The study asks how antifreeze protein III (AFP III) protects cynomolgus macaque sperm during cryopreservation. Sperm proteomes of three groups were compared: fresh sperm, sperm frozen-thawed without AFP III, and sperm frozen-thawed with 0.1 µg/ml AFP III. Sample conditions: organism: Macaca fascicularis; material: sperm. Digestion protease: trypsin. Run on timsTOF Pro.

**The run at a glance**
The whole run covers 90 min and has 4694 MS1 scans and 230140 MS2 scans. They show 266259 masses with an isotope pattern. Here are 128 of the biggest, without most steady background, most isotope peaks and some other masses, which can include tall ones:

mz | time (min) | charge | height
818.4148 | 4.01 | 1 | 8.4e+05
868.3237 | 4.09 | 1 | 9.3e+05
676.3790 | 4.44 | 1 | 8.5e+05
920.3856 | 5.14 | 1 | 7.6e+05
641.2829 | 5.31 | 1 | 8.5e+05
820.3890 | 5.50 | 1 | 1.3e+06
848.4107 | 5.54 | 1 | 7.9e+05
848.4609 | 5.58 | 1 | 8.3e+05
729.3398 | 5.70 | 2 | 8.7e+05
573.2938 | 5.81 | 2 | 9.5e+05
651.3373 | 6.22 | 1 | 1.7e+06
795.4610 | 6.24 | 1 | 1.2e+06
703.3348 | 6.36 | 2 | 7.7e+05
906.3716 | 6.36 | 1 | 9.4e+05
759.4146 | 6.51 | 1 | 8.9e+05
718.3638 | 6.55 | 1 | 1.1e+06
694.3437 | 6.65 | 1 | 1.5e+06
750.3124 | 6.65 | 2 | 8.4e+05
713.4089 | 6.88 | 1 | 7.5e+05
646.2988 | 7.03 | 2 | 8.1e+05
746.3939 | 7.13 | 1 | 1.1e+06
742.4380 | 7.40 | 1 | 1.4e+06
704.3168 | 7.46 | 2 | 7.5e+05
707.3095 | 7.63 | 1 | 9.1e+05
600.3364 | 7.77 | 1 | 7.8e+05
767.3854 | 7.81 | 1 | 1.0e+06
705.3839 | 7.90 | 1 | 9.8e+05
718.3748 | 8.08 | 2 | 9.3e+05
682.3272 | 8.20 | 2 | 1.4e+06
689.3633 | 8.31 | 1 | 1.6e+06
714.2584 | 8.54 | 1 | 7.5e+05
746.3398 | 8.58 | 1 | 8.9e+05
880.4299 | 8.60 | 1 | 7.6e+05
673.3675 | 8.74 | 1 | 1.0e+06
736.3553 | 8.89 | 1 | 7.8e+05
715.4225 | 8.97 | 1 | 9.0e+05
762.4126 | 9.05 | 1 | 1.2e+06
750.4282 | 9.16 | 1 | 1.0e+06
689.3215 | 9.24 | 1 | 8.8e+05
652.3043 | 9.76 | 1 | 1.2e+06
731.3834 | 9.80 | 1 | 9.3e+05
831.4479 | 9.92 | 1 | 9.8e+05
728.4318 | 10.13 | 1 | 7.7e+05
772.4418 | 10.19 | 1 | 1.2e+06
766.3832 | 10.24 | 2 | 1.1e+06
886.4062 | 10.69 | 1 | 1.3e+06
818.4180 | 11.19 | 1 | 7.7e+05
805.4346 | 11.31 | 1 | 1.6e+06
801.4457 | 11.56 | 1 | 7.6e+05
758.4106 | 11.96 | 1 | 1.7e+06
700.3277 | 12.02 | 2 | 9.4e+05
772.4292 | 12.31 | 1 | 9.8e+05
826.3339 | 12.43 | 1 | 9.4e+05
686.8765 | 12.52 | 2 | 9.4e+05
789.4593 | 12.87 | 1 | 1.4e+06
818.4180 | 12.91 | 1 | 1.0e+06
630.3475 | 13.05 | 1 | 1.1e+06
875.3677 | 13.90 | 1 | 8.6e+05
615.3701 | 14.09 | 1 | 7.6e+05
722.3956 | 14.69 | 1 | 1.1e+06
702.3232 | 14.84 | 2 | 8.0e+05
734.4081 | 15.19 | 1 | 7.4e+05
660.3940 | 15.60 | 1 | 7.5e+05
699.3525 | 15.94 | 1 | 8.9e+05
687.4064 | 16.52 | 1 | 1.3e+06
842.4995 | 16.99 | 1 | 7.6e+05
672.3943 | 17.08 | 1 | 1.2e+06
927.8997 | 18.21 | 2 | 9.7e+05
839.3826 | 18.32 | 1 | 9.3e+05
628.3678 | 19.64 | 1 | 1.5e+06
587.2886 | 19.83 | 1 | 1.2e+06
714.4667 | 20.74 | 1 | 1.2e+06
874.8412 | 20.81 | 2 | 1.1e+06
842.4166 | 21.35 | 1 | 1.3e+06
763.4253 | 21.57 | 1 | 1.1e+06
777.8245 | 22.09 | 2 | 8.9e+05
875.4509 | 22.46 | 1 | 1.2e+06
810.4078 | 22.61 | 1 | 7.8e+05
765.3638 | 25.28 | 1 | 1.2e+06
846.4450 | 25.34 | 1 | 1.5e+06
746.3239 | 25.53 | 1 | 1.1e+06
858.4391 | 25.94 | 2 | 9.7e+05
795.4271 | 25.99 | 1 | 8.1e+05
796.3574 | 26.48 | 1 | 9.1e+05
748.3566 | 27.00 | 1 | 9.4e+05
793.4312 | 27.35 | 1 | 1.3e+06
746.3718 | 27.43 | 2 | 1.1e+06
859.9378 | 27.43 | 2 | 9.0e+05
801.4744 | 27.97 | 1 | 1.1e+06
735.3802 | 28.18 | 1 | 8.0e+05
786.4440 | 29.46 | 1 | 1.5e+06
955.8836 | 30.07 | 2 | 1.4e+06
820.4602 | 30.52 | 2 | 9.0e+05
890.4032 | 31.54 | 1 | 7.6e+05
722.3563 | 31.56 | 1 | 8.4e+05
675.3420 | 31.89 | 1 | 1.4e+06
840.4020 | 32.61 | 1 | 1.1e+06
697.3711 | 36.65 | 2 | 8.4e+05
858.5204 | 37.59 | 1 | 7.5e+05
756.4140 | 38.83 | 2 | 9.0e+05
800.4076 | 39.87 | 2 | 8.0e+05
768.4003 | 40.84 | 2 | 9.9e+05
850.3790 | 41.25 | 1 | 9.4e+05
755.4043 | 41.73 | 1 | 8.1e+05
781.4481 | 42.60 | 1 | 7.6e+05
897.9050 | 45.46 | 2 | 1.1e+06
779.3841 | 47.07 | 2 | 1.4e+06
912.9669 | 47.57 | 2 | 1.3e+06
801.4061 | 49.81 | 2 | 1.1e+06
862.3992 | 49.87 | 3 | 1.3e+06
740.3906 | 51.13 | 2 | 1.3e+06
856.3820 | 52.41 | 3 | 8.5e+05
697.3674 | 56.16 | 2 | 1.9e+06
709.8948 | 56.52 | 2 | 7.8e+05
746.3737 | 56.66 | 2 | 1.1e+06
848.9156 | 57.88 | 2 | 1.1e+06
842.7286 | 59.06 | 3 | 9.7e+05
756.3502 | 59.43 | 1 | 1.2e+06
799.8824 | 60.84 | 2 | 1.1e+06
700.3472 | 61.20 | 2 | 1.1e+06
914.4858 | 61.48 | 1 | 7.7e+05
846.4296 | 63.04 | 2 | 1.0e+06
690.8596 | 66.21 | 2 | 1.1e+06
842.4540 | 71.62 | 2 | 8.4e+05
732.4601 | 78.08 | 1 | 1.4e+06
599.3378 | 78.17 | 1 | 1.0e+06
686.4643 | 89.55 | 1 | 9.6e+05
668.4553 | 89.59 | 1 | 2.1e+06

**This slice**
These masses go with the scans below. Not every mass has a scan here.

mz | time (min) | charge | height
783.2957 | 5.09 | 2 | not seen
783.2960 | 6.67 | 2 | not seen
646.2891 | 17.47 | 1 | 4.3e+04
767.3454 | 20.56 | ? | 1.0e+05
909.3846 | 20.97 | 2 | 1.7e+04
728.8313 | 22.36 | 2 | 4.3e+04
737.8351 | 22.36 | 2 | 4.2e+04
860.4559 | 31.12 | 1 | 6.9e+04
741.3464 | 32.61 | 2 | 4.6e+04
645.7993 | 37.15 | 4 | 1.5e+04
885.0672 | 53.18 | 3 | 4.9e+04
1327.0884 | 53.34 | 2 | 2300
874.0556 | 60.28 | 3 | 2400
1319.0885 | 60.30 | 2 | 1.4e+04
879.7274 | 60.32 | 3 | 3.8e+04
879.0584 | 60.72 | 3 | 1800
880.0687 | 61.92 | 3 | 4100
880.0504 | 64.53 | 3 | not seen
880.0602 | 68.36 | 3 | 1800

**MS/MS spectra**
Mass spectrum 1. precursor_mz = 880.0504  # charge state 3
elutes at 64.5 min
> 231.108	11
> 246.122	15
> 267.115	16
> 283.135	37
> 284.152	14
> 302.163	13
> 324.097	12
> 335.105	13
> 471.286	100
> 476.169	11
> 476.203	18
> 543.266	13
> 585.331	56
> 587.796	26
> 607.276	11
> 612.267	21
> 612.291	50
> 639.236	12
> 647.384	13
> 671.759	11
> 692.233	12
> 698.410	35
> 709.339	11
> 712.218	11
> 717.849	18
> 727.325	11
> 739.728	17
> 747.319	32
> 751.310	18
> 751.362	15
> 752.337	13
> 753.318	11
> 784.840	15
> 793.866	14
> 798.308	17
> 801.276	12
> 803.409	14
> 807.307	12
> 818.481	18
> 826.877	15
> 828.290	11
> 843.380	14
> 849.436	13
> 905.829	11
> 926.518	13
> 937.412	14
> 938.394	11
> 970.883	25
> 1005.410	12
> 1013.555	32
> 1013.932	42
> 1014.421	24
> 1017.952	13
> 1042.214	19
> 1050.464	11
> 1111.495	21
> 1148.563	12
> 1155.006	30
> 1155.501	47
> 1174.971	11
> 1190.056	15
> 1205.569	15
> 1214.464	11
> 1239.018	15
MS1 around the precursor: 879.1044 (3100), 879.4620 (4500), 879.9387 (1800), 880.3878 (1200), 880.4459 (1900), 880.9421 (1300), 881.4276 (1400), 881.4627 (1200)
Fragment assignments:
* 471.286 = y4
* 585.331 = y5
* 612.291 = b6
* 1155.501 = y20^2+ isotope
* 1013.932 = y17^2+
* 283.135 = int(PNA)
* 698.410 = y6
* 1013.555 = y9
* 1155.006 = y20^2+
* 926.518 = y8
* 709.339 = b7
Ranking:
  N(deam)LTPNAPNMC(cam)GMYC(cam)SDLLNPNLK, probability 50%
  NLTPN(deam)APNMC(cam)GMYC(cam)SDLLNPNLK, probability 35%
  none of these, probability 15%

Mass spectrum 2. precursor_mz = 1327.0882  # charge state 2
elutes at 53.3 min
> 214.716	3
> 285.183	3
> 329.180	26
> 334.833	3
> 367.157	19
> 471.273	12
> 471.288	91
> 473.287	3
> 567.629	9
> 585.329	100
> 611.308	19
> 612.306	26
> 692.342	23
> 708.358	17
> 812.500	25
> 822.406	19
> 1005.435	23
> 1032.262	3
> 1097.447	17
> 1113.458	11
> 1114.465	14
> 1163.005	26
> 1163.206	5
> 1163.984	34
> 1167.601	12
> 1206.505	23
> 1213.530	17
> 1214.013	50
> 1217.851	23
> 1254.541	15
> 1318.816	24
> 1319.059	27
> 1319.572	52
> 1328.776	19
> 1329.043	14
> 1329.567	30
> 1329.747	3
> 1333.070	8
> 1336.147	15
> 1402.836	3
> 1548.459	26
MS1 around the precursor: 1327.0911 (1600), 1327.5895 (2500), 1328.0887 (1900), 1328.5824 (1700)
Fragment assignments:
* 585.329 = y5
* 471.288 = y4
* 329.180 = b3
* 1163.005 = y20^2+
* 611.308 = b6
* 822.406 = b8
* 1213.530 = y21^2+
* 708.358 = b7
* 1114.465 = y19^2+
* 1113.458 = b10
Ranking:
  NLTPNAPNMC(cam)GM(ox)YC(cam)SDLLNPNLK, probability 75%
  NLTPNAPNM(ox)C(cam)GMYC(cam)SDLLNPNLK, probability 15%

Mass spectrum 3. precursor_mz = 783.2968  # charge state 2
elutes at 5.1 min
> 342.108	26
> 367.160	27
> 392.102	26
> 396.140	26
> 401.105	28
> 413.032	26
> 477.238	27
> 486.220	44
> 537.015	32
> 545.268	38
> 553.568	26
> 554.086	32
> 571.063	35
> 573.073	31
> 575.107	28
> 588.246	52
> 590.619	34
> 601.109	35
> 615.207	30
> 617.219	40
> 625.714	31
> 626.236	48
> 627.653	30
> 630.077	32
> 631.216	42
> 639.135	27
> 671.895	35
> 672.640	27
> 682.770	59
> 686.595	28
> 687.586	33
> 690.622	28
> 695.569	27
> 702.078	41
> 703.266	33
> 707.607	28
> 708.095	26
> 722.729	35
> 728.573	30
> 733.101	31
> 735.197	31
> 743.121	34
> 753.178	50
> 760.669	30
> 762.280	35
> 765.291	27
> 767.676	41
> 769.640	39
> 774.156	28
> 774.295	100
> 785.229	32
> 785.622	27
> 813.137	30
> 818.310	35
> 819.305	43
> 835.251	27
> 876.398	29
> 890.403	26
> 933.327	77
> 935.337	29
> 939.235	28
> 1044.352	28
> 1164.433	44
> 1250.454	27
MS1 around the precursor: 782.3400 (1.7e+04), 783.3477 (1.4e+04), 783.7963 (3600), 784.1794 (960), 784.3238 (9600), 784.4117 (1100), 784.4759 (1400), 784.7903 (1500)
Fragment assignments:
* 774.295 = parent-18^2+
* 933.327 = y8
* 588.246 = y5
* 486.220 = b5-18
* 617.219 = y11-17^2+
* 818.310 = y7
* 1044.352 = y9-18
* 1250.454 = y11
Ranking:
  SDLSTEDDDSGHC(cam)K, probability 65%
  none of these, probability 35%

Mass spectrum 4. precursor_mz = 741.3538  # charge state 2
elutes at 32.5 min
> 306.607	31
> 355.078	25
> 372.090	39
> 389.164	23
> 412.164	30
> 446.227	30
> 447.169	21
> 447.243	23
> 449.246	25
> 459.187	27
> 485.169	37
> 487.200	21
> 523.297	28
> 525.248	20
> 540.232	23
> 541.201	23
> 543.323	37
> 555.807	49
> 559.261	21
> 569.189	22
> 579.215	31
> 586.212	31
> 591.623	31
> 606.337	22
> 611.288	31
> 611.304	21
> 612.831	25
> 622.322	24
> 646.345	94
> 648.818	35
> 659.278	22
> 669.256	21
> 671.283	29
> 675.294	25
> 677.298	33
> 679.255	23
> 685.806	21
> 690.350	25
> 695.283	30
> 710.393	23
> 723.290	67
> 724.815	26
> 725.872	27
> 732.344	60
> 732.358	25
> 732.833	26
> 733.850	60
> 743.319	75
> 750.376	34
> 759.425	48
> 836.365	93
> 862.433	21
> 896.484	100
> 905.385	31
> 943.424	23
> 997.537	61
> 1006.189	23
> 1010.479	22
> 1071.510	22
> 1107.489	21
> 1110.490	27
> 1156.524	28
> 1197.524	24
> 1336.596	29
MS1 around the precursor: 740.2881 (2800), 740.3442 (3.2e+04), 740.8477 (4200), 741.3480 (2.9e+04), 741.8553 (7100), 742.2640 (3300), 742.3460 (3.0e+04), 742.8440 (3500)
Fragment assignments:
* 896.484 = y8
* 646.345 = y6
* 836.365 = b7
* 723.290 = b6
* 997.537 = y9
* 555.807 = y10^2+
* 759.425 = y7
* 372.090 = b3
* 485.169 = b4
* 611.288 = b11^2+
* 586.212 = b5
* 905.385 = b8-18
* 446.227 = y4
* 695.283 = a6
* 732.833 = parent-17^2+
* 612.831 = y11^2+
* 732.358 = parent-18^2+
* 569.189 = b5-17
Ranking:
  C(cam)N(-nh3)NLTHLSLANNK, probability 70%
  none of these, probability 30%

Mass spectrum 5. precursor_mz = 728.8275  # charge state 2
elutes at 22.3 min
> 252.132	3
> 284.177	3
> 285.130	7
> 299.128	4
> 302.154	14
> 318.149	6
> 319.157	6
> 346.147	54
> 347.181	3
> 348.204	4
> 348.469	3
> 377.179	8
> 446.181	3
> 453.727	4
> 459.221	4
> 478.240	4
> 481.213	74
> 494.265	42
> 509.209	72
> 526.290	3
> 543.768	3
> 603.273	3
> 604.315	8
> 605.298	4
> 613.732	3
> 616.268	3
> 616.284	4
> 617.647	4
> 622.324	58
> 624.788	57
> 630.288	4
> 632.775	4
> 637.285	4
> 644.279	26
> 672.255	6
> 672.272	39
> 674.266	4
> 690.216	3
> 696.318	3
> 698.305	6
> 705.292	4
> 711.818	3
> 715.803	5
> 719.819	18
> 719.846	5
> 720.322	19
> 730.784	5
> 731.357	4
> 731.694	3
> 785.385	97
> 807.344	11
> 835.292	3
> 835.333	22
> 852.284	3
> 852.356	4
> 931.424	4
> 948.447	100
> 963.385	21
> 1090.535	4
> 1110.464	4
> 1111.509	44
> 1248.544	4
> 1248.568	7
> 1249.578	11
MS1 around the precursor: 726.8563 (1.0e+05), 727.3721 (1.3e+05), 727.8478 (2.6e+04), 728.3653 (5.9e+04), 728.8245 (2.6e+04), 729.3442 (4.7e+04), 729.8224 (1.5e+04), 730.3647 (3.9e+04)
Fragment assignments:
* 948.447 = y7
* 785.385 = y6
* 481.213 = a4
* 509.209 = b4
* 622.324 = y5
* 624.788 = y9^2+
* 346.147 = b3
* 1111.509 = y8
* 494.265 = y4
* 672.272 = b5
* 644.279 = a5
* 835.333 = b6
* 963.385 = b7
* 720.322 = parent-17^2+
* 719.819 = parent-18^2+
* 377.179 = int(QFT)
* 604.315 = y5-18
* 1248.568 = y9
* 318.149 = a3
* 931.424 = y7-17
* 605.298 = y5-17
* 852.356 = int(PHYYYQ)
* 1110.464 = b8
* 616.268 = y9-17^2+
Ranking:
  (pyro)-EPHYYYQFTAR, probability 70%
  none of these, probability 30%

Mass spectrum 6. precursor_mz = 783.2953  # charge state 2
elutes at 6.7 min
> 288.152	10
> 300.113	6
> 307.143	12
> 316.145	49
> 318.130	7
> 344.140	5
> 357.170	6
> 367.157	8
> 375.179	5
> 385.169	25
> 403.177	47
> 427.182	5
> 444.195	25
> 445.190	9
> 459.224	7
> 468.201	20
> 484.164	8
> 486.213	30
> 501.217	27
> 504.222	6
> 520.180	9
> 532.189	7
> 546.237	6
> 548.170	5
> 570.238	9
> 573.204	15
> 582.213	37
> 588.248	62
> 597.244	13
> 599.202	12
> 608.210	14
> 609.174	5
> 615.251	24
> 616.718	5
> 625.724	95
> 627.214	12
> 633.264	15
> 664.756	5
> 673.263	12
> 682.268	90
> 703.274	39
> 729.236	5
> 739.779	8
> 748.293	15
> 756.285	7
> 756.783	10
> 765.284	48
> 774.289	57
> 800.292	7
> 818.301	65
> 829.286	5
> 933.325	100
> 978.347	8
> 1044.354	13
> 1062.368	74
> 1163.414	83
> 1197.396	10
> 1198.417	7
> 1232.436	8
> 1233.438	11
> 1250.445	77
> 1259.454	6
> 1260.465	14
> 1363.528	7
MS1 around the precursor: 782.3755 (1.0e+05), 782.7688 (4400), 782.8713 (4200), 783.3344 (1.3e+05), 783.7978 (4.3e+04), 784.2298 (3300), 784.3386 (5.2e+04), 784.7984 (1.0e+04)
Fragment assignments:
* 933.325 = y8
* 625.724 = y11^2+
* 682.268 = y12^2+
* 1163.414 = y10
* 1250.445 = y11
* 1062.368 = y9
* 818.301 = y7
* 588.248 = y5
* 774.289 = parent-18^2+
* 316.145 = b3
* 403.177 = b4
* 703.274 = y6
* 582.213 = y10^2+
* 486.213 = b5-18
* 501.217 = y4
* 385.169 = b4-18
* 444.195 = y3
* 615.251 = b6-18
* 633.264 = b6
* 748.293 = b7
* 573.204 = y10-18^2+
* 1044.354 = y9-18
* 307.143 = y2
* 673.263 = y12-18^2+
* 1233.438 = y11-18 isotope
* 288.152 = a3
* 570.238 = y5-18
* 978.347 = b9
* 1232.436 = y11-18
* 739.779 = y13^2+
* 800.292 = y7-18
* 1363.528 = y12
* 1259.454 = b12
* 504.222 = b5
* 616.718 = y11-18^2+
Ranking:
  SDLSTEDDDSGHC(cam)K, probability 99%

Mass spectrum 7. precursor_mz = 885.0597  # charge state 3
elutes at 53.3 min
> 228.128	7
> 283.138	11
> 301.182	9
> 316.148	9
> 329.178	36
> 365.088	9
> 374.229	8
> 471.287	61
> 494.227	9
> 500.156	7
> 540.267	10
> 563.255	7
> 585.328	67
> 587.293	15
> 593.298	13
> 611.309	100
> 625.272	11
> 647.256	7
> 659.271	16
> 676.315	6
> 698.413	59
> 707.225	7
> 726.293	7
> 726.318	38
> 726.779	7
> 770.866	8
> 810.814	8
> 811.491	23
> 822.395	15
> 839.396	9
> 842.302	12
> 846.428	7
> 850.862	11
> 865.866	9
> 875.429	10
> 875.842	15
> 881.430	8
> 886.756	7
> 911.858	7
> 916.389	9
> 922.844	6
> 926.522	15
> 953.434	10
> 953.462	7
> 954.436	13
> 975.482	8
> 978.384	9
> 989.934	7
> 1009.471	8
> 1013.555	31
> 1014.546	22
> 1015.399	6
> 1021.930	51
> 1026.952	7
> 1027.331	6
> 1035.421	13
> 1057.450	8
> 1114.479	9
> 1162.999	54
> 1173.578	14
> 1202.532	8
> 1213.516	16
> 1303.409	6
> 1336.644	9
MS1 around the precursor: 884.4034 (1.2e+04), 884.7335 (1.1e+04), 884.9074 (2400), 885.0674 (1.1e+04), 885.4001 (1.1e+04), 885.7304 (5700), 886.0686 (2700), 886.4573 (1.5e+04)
Fragment assignments:
* 611.309 = b6
* 585.328 = y5
* 471.287 = y4
* 698.413 = y6
* 1162.999 = y20^2+
* 1021.930 = y17^2+
* 329.178 = b3
* 1013.555 = y9
* 811.491 = y7
* 1213.516 = y21^2+
* 587.293 = y10^2+
* 926.522 = y8
* 822.395 = b8
* 1173.578 = y10
* 593.298 = b6-18
* 283.138 = int(PNA)
* 625.272 = int(PNAPNM)
* 850.862 = y14^2+
* 540.267 = b5
* 953.434 = b9
* 494.227 = int(PNAPN)
* 1114.479 = y19^2+
* 1336.644 = y11
* 916.389 = y15^2+
* 365.088 = int(C(cam)GM(ox))
* 301.182 = a3
* 316.148 = int(SDL)
* 1057.450 = y18^2+
* 707.225 = int(PNMC(cam)GM(ox))
* 228.128 = b2
* 989.934 = y17-64^2+
Ranking:
  NLTPNAPNMC(cam)GM(ox)YC(cam)SDLLNPNLK, probability 95%

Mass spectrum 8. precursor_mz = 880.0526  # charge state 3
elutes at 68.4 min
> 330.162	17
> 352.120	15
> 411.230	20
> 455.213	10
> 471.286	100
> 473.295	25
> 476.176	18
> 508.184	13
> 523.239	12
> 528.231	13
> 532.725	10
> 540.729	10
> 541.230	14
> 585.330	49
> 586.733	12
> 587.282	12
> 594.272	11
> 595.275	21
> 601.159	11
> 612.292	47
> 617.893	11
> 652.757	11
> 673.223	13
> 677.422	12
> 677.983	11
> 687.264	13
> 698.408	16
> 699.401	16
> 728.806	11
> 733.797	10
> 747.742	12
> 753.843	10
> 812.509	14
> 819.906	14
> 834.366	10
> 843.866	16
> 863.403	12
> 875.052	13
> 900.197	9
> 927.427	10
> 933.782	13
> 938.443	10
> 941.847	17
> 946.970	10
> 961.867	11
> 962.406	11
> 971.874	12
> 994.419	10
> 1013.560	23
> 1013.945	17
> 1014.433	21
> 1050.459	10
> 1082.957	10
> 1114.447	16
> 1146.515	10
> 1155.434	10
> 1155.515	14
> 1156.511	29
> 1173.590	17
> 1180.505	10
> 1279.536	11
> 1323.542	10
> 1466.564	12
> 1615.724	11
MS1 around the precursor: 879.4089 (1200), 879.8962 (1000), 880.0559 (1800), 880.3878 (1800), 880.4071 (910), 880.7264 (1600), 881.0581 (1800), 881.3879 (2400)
Compared with scan 7, the neutral mass is about 15.02 Da lighter. Recurring here: scan 7's y4, y5, y6, y9 and y10.
Fragment assignments:
* 471.286 = y4
* 585.330 = y5
* 612.292 = b6
* 1013.560 = y9
* 595.275 = b6-17
* 476.176 = int(C(cam)SDL)
* 1173.590 = y10
* 330.162 = b3
* 1013.945 = y17^2+
* 698.408 = y6
* 1114.447 = b10
* 523.239 = b5-18
* 594.272 = b6-18
* 834.366 = y14-17^2+
* 753.843 = y13-18^2+
* 1146.515 = y20-17^2+
Ranking:
  N(deam)LTPNAPNMC(cam)GMYC(cam)SDLLNPNLK, probability 85%
  none of these, probability 15%

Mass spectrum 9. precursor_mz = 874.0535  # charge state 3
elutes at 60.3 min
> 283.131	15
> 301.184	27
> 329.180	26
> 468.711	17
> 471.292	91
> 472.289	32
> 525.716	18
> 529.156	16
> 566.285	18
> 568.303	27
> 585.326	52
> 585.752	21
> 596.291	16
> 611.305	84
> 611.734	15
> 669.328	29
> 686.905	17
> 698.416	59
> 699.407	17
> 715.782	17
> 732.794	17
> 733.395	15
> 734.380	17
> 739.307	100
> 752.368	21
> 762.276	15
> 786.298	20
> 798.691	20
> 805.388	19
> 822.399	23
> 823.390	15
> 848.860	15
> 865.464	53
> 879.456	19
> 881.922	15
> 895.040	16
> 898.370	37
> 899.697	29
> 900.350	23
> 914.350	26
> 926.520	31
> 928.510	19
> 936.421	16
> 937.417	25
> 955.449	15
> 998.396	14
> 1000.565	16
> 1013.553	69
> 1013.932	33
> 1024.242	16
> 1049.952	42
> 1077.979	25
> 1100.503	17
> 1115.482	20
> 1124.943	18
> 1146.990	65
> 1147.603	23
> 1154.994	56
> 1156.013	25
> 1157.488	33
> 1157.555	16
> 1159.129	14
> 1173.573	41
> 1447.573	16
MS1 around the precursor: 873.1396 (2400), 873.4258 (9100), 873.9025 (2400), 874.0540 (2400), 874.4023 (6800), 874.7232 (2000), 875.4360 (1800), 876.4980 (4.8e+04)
Fragment assignments:
* 471.292 = y4
* 611.305 = b6
* 1013.553 = y9
* 698.416 = y6
* 585.326 = y5
* 1173.573 = y10
* 926.520 = y8
* 301.184 = a3
* 568.303 = y5-17
* 329.180 = b3
* 805.388 = b8
* 1447.573 = b13
* 936.421 = b9
Ranking:
  NLTPNAPN(-nh3)MC(cam)GMYC(cam)SDLLNPNLK, probability 30%
  none of these, probability 70%

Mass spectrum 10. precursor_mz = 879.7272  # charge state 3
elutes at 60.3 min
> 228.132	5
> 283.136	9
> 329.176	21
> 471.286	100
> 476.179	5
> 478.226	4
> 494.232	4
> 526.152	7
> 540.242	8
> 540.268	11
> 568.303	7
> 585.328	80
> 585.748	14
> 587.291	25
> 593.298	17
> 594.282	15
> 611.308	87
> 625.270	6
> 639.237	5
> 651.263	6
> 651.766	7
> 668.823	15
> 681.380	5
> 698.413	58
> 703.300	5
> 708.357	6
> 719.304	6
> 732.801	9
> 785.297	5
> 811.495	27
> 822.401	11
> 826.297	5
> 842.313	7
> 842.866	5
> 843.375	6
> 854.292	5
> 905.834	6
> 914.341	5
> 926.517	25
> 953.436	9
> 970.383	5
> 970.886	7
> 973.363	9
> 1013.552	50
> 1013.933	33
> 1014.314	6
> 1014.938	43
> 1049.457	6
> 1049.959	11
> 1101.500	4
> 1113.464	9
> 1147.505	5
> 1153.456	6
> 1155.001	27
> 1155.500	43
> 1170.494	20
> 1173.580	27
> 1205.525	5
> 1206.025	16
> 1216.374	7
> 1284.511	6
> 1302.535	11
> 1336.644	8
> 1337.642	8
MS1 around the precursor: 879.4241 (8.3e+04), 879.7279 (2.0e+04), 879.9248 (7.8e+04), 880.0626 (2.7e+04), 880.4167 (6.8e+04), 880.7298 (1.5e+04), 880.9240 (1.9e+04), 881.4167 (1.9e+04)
Compared with scan 8, the neutral mass is about 0.98 Da lighter. Shared peaks include scan 8's y4, y5, y6, y9, y10 and y17^2+. Shifted by that mass: scan 8's b3 to 329.176, b6 to 611.308, b10 to 1113.464.
Fragment assignments:
* 471.286 = y4
* 611.308 = b6
* 585.328 = y5
* 698.413 = y6
* 1013.552 = y9
* 1155.500 = y20^2+ isotope
* 1013.933 = y17^2+
* 811.495 = y7
* 1173.580 = y10
* 1155.001 = y20^2+
* 587.291 = y10^2+
* 926.517 = y8
* 329.176 = b3
* 1170.494 = b11
* 593.298 = b6-18
* 668.823 = y11^2+
* 594.282 = b6-17
* 822.401 = b8
* 1049.959 = y18^2+ isotope
* 540.268 = b5
* 1113.464 = b10
* 283.136 = int(PNA)
* 953.436 = b9
* 1337.642 = y11 isotope
* 1336.644 = y11
* 526.152 = int(YC(cam)SD)
* 568.303 = y5-17
* 1284.511 = b12-17
* 625.270 = int(PNAPNM)
* 708.357 = b7
* 1049.457 = y18^2+
* 843.375 = y14^2+ isotope
* 1153.456 = b11-17
* 228.132 = b2
* 1205.525 = y21^2+
* 842.866 = y14^2+
* 681.380 = y6-17
* 494.232 = int(PNAPN)
Ranking:
  NLTPNAPNMC(cam)GMYC(cam)SDLLNPNLK, probability 99%

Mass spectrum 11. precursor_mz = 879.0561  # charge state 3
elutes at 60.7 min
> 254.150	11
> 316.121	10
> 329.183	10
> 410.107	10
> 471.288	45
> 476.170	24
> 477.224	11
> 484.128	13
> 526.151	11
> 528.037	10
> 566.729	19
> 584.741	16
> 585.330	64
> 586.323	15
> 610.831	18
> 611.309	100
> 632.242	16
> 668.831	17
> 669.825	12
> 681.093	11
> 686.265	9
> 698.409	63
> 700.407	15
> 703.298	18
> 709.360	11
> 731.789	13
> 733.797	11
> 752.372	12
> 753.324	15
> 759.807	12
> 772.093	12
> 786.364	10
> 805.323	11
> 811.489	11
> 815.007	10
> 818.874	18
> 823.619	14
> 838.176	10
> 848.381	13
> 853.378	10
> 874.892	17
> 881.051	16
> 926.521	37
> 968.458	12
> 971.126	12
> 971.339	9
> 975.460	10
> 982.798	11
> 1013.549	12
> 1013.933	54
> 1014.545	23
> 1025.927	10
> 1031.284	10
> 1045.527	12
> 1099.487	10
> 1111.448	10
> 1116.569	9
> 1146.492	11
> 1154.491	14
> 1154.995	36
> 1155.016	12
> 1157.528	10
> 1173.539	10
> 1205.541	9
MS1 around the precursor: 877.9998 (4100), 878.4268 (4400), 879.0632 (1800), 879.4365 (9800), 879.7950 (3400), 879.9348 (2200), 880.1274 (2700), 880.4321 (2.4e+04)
Fragment assignments: no assignments
Ranking: no confident match

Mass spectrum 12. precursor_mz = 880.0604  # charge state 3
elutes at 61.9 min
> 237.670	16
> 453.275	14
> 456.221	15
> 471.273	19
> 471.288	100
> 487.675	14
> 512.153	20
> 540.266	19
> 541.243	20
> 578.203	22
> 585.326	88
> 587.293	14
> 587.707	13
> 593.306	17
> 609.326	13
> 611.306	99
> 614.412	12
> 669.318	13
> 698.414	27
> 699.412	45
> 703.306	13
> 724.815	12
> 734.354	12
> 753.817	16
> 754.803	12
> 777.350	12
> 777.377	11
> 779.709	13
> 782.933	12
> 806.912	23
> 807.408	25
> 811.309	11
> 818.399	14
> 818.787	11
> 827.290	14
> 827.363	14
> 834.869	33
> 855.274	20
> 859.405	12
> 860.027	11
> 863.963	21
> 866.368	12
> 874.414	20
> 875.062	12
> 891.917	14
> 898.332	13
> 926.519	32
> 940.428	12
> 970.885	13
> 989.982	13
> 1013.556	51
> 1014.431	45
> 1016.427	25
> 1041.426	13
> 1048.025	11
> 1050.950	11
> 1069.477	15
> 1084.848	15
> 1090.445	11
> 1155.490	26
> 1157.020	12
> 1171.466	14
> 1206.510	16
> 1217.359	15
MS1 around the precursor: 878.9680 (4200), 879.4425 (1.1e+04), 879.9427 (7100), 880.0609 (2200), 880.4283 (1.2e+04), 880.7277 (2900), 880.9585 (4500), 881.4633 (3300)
Same precursor as scan 8, but 6 min earlier. A modification may sit on another residue here, which would move the fragments between the two sites. The peaks in common include that scan's y4, y5, y6 and y9.
Fragment assignments:
* 471.288 = y4
* 611.306 = b6
* 585.326 = y5
* 1013.556 = y9
* 1014.431 = y17^2+
* 926.519 = y8
* 698.414 = y6
* 1155.490 = y20^2+
* 540.266 = b5
* 593.306 = b6-18
* 453.275 = y4-18
* 587.293 = y10^2+
* 1171.466 = b11
* 1041.426 = y18-17^2+
* 734.354 = y12^2+
Ranking:
  NLTPNAPN(deam)MC(cam)GMYC(cam)SDLLNPNLK, probability 75%
  NLTPNAPNMC(cam)GMYC(cam)SDLLNPNLK selected as M+1, probability 10%
  none of these, probability 15%

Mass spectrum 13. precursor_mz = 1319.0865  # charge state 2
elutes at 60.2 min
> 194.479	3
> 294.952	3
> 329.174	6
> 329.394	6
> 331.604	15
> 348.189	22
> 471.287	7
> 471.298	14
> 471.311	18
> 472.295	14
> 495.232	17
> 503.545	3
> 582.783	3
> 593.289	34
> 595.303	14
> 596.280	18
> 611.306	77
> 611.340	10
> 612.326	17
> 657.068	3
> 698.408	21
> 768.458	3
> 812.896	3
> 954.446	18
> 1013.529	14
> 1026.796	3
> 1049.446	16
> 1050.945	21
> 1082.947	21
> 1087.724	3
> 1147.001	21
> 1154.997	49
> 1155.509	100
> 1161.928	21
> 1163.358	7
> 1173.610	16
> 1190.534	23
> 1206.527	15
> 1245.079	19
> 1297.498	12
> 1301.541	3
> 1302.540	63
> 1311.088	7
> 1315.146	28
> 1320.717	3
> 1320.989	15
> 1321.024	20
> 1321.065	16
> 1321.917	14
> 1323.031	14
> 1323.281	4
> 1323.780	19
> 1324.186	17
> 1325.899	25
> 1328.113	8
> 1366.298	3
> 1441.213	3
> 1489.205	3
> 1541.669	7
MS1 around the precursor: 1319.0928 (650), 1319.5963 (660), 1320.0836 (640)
Same neutral mass as scan 10, at another charge and at about the same time. The peaks in common include that scan's b3, b6, y4, y6, y9, y18^2+ and y20^2+.
Fragment assignments:
* 611.306 = b6
* 1154.997 = y20^2+
* 593.289 = b6-18
* 698.408 = y6
* 1049.446 = y18^2+
* 1173.610 = y10
* 471.298 = y4
* 1013.529 = y9
* 329.174 = b3
* 1301.541 = b12
Ranking:
  NLTPNAPNMC(cam)GMYC(cam)SDLLNPNLK, probability 90%

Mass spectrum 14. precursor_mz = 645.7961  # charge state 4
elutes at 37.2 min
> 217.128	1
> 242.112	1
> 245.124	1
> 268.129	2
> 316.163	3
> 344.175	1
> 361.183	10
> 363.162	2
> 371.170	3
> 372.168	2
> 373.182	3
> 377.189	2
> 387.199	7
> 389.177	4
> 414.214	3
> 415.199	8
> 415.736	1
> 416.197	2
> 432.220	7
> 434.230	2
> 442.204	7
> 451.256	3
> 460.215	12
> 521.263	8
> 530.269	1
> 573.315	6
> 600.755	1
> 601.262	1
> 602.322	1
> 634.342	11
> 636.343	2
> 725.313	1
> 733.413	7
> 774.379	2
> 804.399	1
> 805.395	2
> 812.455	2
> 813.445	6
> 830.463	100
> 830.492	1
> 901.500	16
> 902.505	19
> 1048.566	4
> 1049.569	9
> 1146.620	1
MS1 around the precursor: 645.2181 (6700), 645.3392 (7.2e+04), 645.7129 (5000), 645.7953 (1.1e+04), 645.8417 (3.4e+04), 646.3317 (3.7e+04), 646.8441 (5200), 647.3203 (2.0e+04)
Fragment assignments: no assignments
Ranking: none found

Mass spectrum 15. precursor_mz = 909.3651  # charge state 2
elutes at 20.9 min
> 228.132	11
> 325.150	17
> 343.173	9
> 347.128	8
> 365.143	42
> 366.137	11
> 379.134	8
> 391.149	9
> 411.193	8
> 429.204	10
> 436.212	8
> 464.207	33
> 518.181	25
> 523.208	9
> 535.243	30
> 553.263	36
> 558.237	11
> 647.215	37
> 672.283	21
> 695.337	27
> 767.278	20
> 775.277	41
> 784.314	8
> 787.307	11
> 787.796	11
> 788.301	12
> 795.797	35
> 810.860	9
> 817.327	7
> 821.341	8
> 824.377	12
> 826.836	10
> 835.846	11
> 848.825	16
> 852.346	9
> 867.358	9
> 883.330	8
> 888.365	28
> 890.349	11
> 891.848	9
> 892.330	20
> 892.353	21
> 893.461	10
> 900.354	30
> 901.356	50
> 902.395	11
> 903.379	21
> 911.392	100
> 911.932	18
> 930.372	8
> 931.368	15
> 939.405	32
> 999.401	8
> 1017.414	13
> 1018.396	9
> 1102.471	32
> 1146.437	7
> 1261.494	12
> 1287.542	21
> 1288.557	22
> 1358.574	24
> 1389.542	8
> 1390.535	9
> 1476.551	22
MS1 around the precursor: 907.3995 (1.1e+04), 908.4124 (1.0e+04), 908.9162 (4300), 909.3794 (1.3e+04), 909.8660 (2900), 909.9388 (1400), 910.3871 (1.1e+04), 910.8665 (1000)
Fragment assignments:
* 775.277 = y6
* 647.215 = y5
* 795.797 = y13^2+
* 900.354 = parent-18^2+
* 888.365 = y7
* 518.181 = y4
* 1476.551 = y12
* 672.283 = b6
* 325.150 = b3-17
* 1017.414 = y8
* 228.132 = b2
* 558.237 = b5
* 787.307 = y13-17^2+
* 429.204 = b4
* 852.346 = y14^2+
* 1390.535 = y11 isotope
* 999.401 = y8-18
* 784.314 = b7-17
* 411.193 = b4-18
* 1389.542 = y11
* 930.372 = b8
* 1146.437 = y9
Ranking:
  NLNSENEELQEHC(cam)AM, probability 99%

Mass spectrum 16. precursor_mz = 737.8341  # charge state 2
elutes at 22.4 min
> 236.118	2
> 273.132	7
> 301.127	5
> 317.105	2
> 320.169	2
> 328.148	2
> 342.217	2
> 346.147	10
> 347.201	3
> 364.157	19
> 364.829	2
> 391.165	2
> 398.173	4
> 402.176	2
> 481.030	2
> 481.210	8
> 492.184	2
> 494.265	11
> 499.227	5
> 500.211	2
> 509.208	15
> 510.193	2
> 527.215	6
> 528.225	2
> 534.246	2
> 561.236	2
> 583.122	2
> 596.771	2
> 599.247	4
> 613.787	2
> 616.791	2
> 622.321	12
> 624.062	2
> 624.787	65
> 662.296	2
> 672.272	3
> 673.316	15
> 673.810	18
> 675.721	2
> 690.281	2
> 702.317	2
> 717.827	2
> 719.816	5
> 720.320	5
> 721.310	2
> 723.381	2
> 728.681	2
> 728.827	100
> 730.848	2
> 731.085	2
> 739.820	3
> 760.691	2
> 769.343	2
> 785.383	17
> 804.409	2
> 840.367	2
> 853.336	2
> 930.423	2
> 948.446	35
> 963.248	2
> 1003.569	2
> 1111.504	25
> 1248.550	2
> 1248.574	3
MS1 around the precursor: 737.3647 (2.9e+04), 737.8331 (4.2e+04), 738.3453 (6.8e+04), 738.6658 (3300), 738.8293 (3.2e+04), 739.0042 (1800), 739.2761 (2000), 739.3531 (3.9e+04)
Fragment assignments:
* 728.827 = parent-18^2+
* 624.787 = y9^2+
* 948.446 = y7
* 1111.504 = y8
* 364.157 = b3
* 785.383 = y6
* 673.316 = y10^2+
* 509.208 = b4-18
* 622.321 = y5
* 494.265 = y4
* 346.147 = b3-18
* 273.132 = int(HY-28)
* 527.215 = b4
* 301.127 = int(HY)
* 499.227 = a4
* 672.272 = b5-18
* 347.201 = y3
* 1248.574 = y9
* 690.281 = b5
* 930.423 = y7-18
* 561.236 = int(PHYY)
* 853.336 = b6
Ranking:
  EPHYYYQFTAR, probability 99%

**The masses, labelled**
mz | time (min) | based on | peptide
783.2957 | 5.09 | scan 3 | SDLSTEDDDSGHC(cam)K (uncertain)
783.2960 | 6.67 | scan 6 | SDLSTEDDDSGHC(cam)K
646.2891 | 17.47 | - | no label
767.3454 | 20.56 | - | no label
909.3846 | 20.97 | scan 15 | NLNSENEELQEHC(cam)AM
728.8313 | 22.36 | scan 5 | (pyro)-EPHYYYQFTAR (uncertain)
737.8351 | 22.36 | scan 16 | EPHYYYQFTAR
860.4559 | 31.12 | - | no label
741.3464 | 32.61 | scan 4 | C(cam)N(-nh3)NLTHLSLANNK (uncertain)
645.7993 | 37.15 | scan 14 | no label
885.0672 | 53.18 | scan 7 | NLTPNAPNMC(cam)GM(ox)YC(cam)SDLLNPNLK
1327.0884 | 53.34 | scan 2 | NLTPNAPNMC(cam)GM(ox)YC(cam)SDLLNPNLK (site uncertain)
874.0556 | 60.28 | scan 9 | NLTPNAPN(-nh3)MC(cam)GMYC(cam)SDLLNPNLK (only a guess)
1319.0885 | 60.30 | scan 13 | NLTPNAPNMC(cam)GMYC(cam)SDLLNPNLK
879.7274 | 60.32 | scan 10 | NLTPNAPNMC(cam)GMYC(cam)SDLLNPNLK
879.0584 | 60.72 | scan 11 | no label
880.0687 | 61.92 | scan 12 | NLTPNAPN(deam)MC(cam)GMYC(cam)SDLLNPNLK (uncertain)
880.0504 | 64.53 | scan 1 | N(deam)LTPNAPNMC(cam)GMYC(cam)SDLLNPNLK (site uncertain)
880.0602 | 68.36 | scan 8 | N(deam)LTPNAPNMC(cam)GMYC(cam)SDLLNPNLK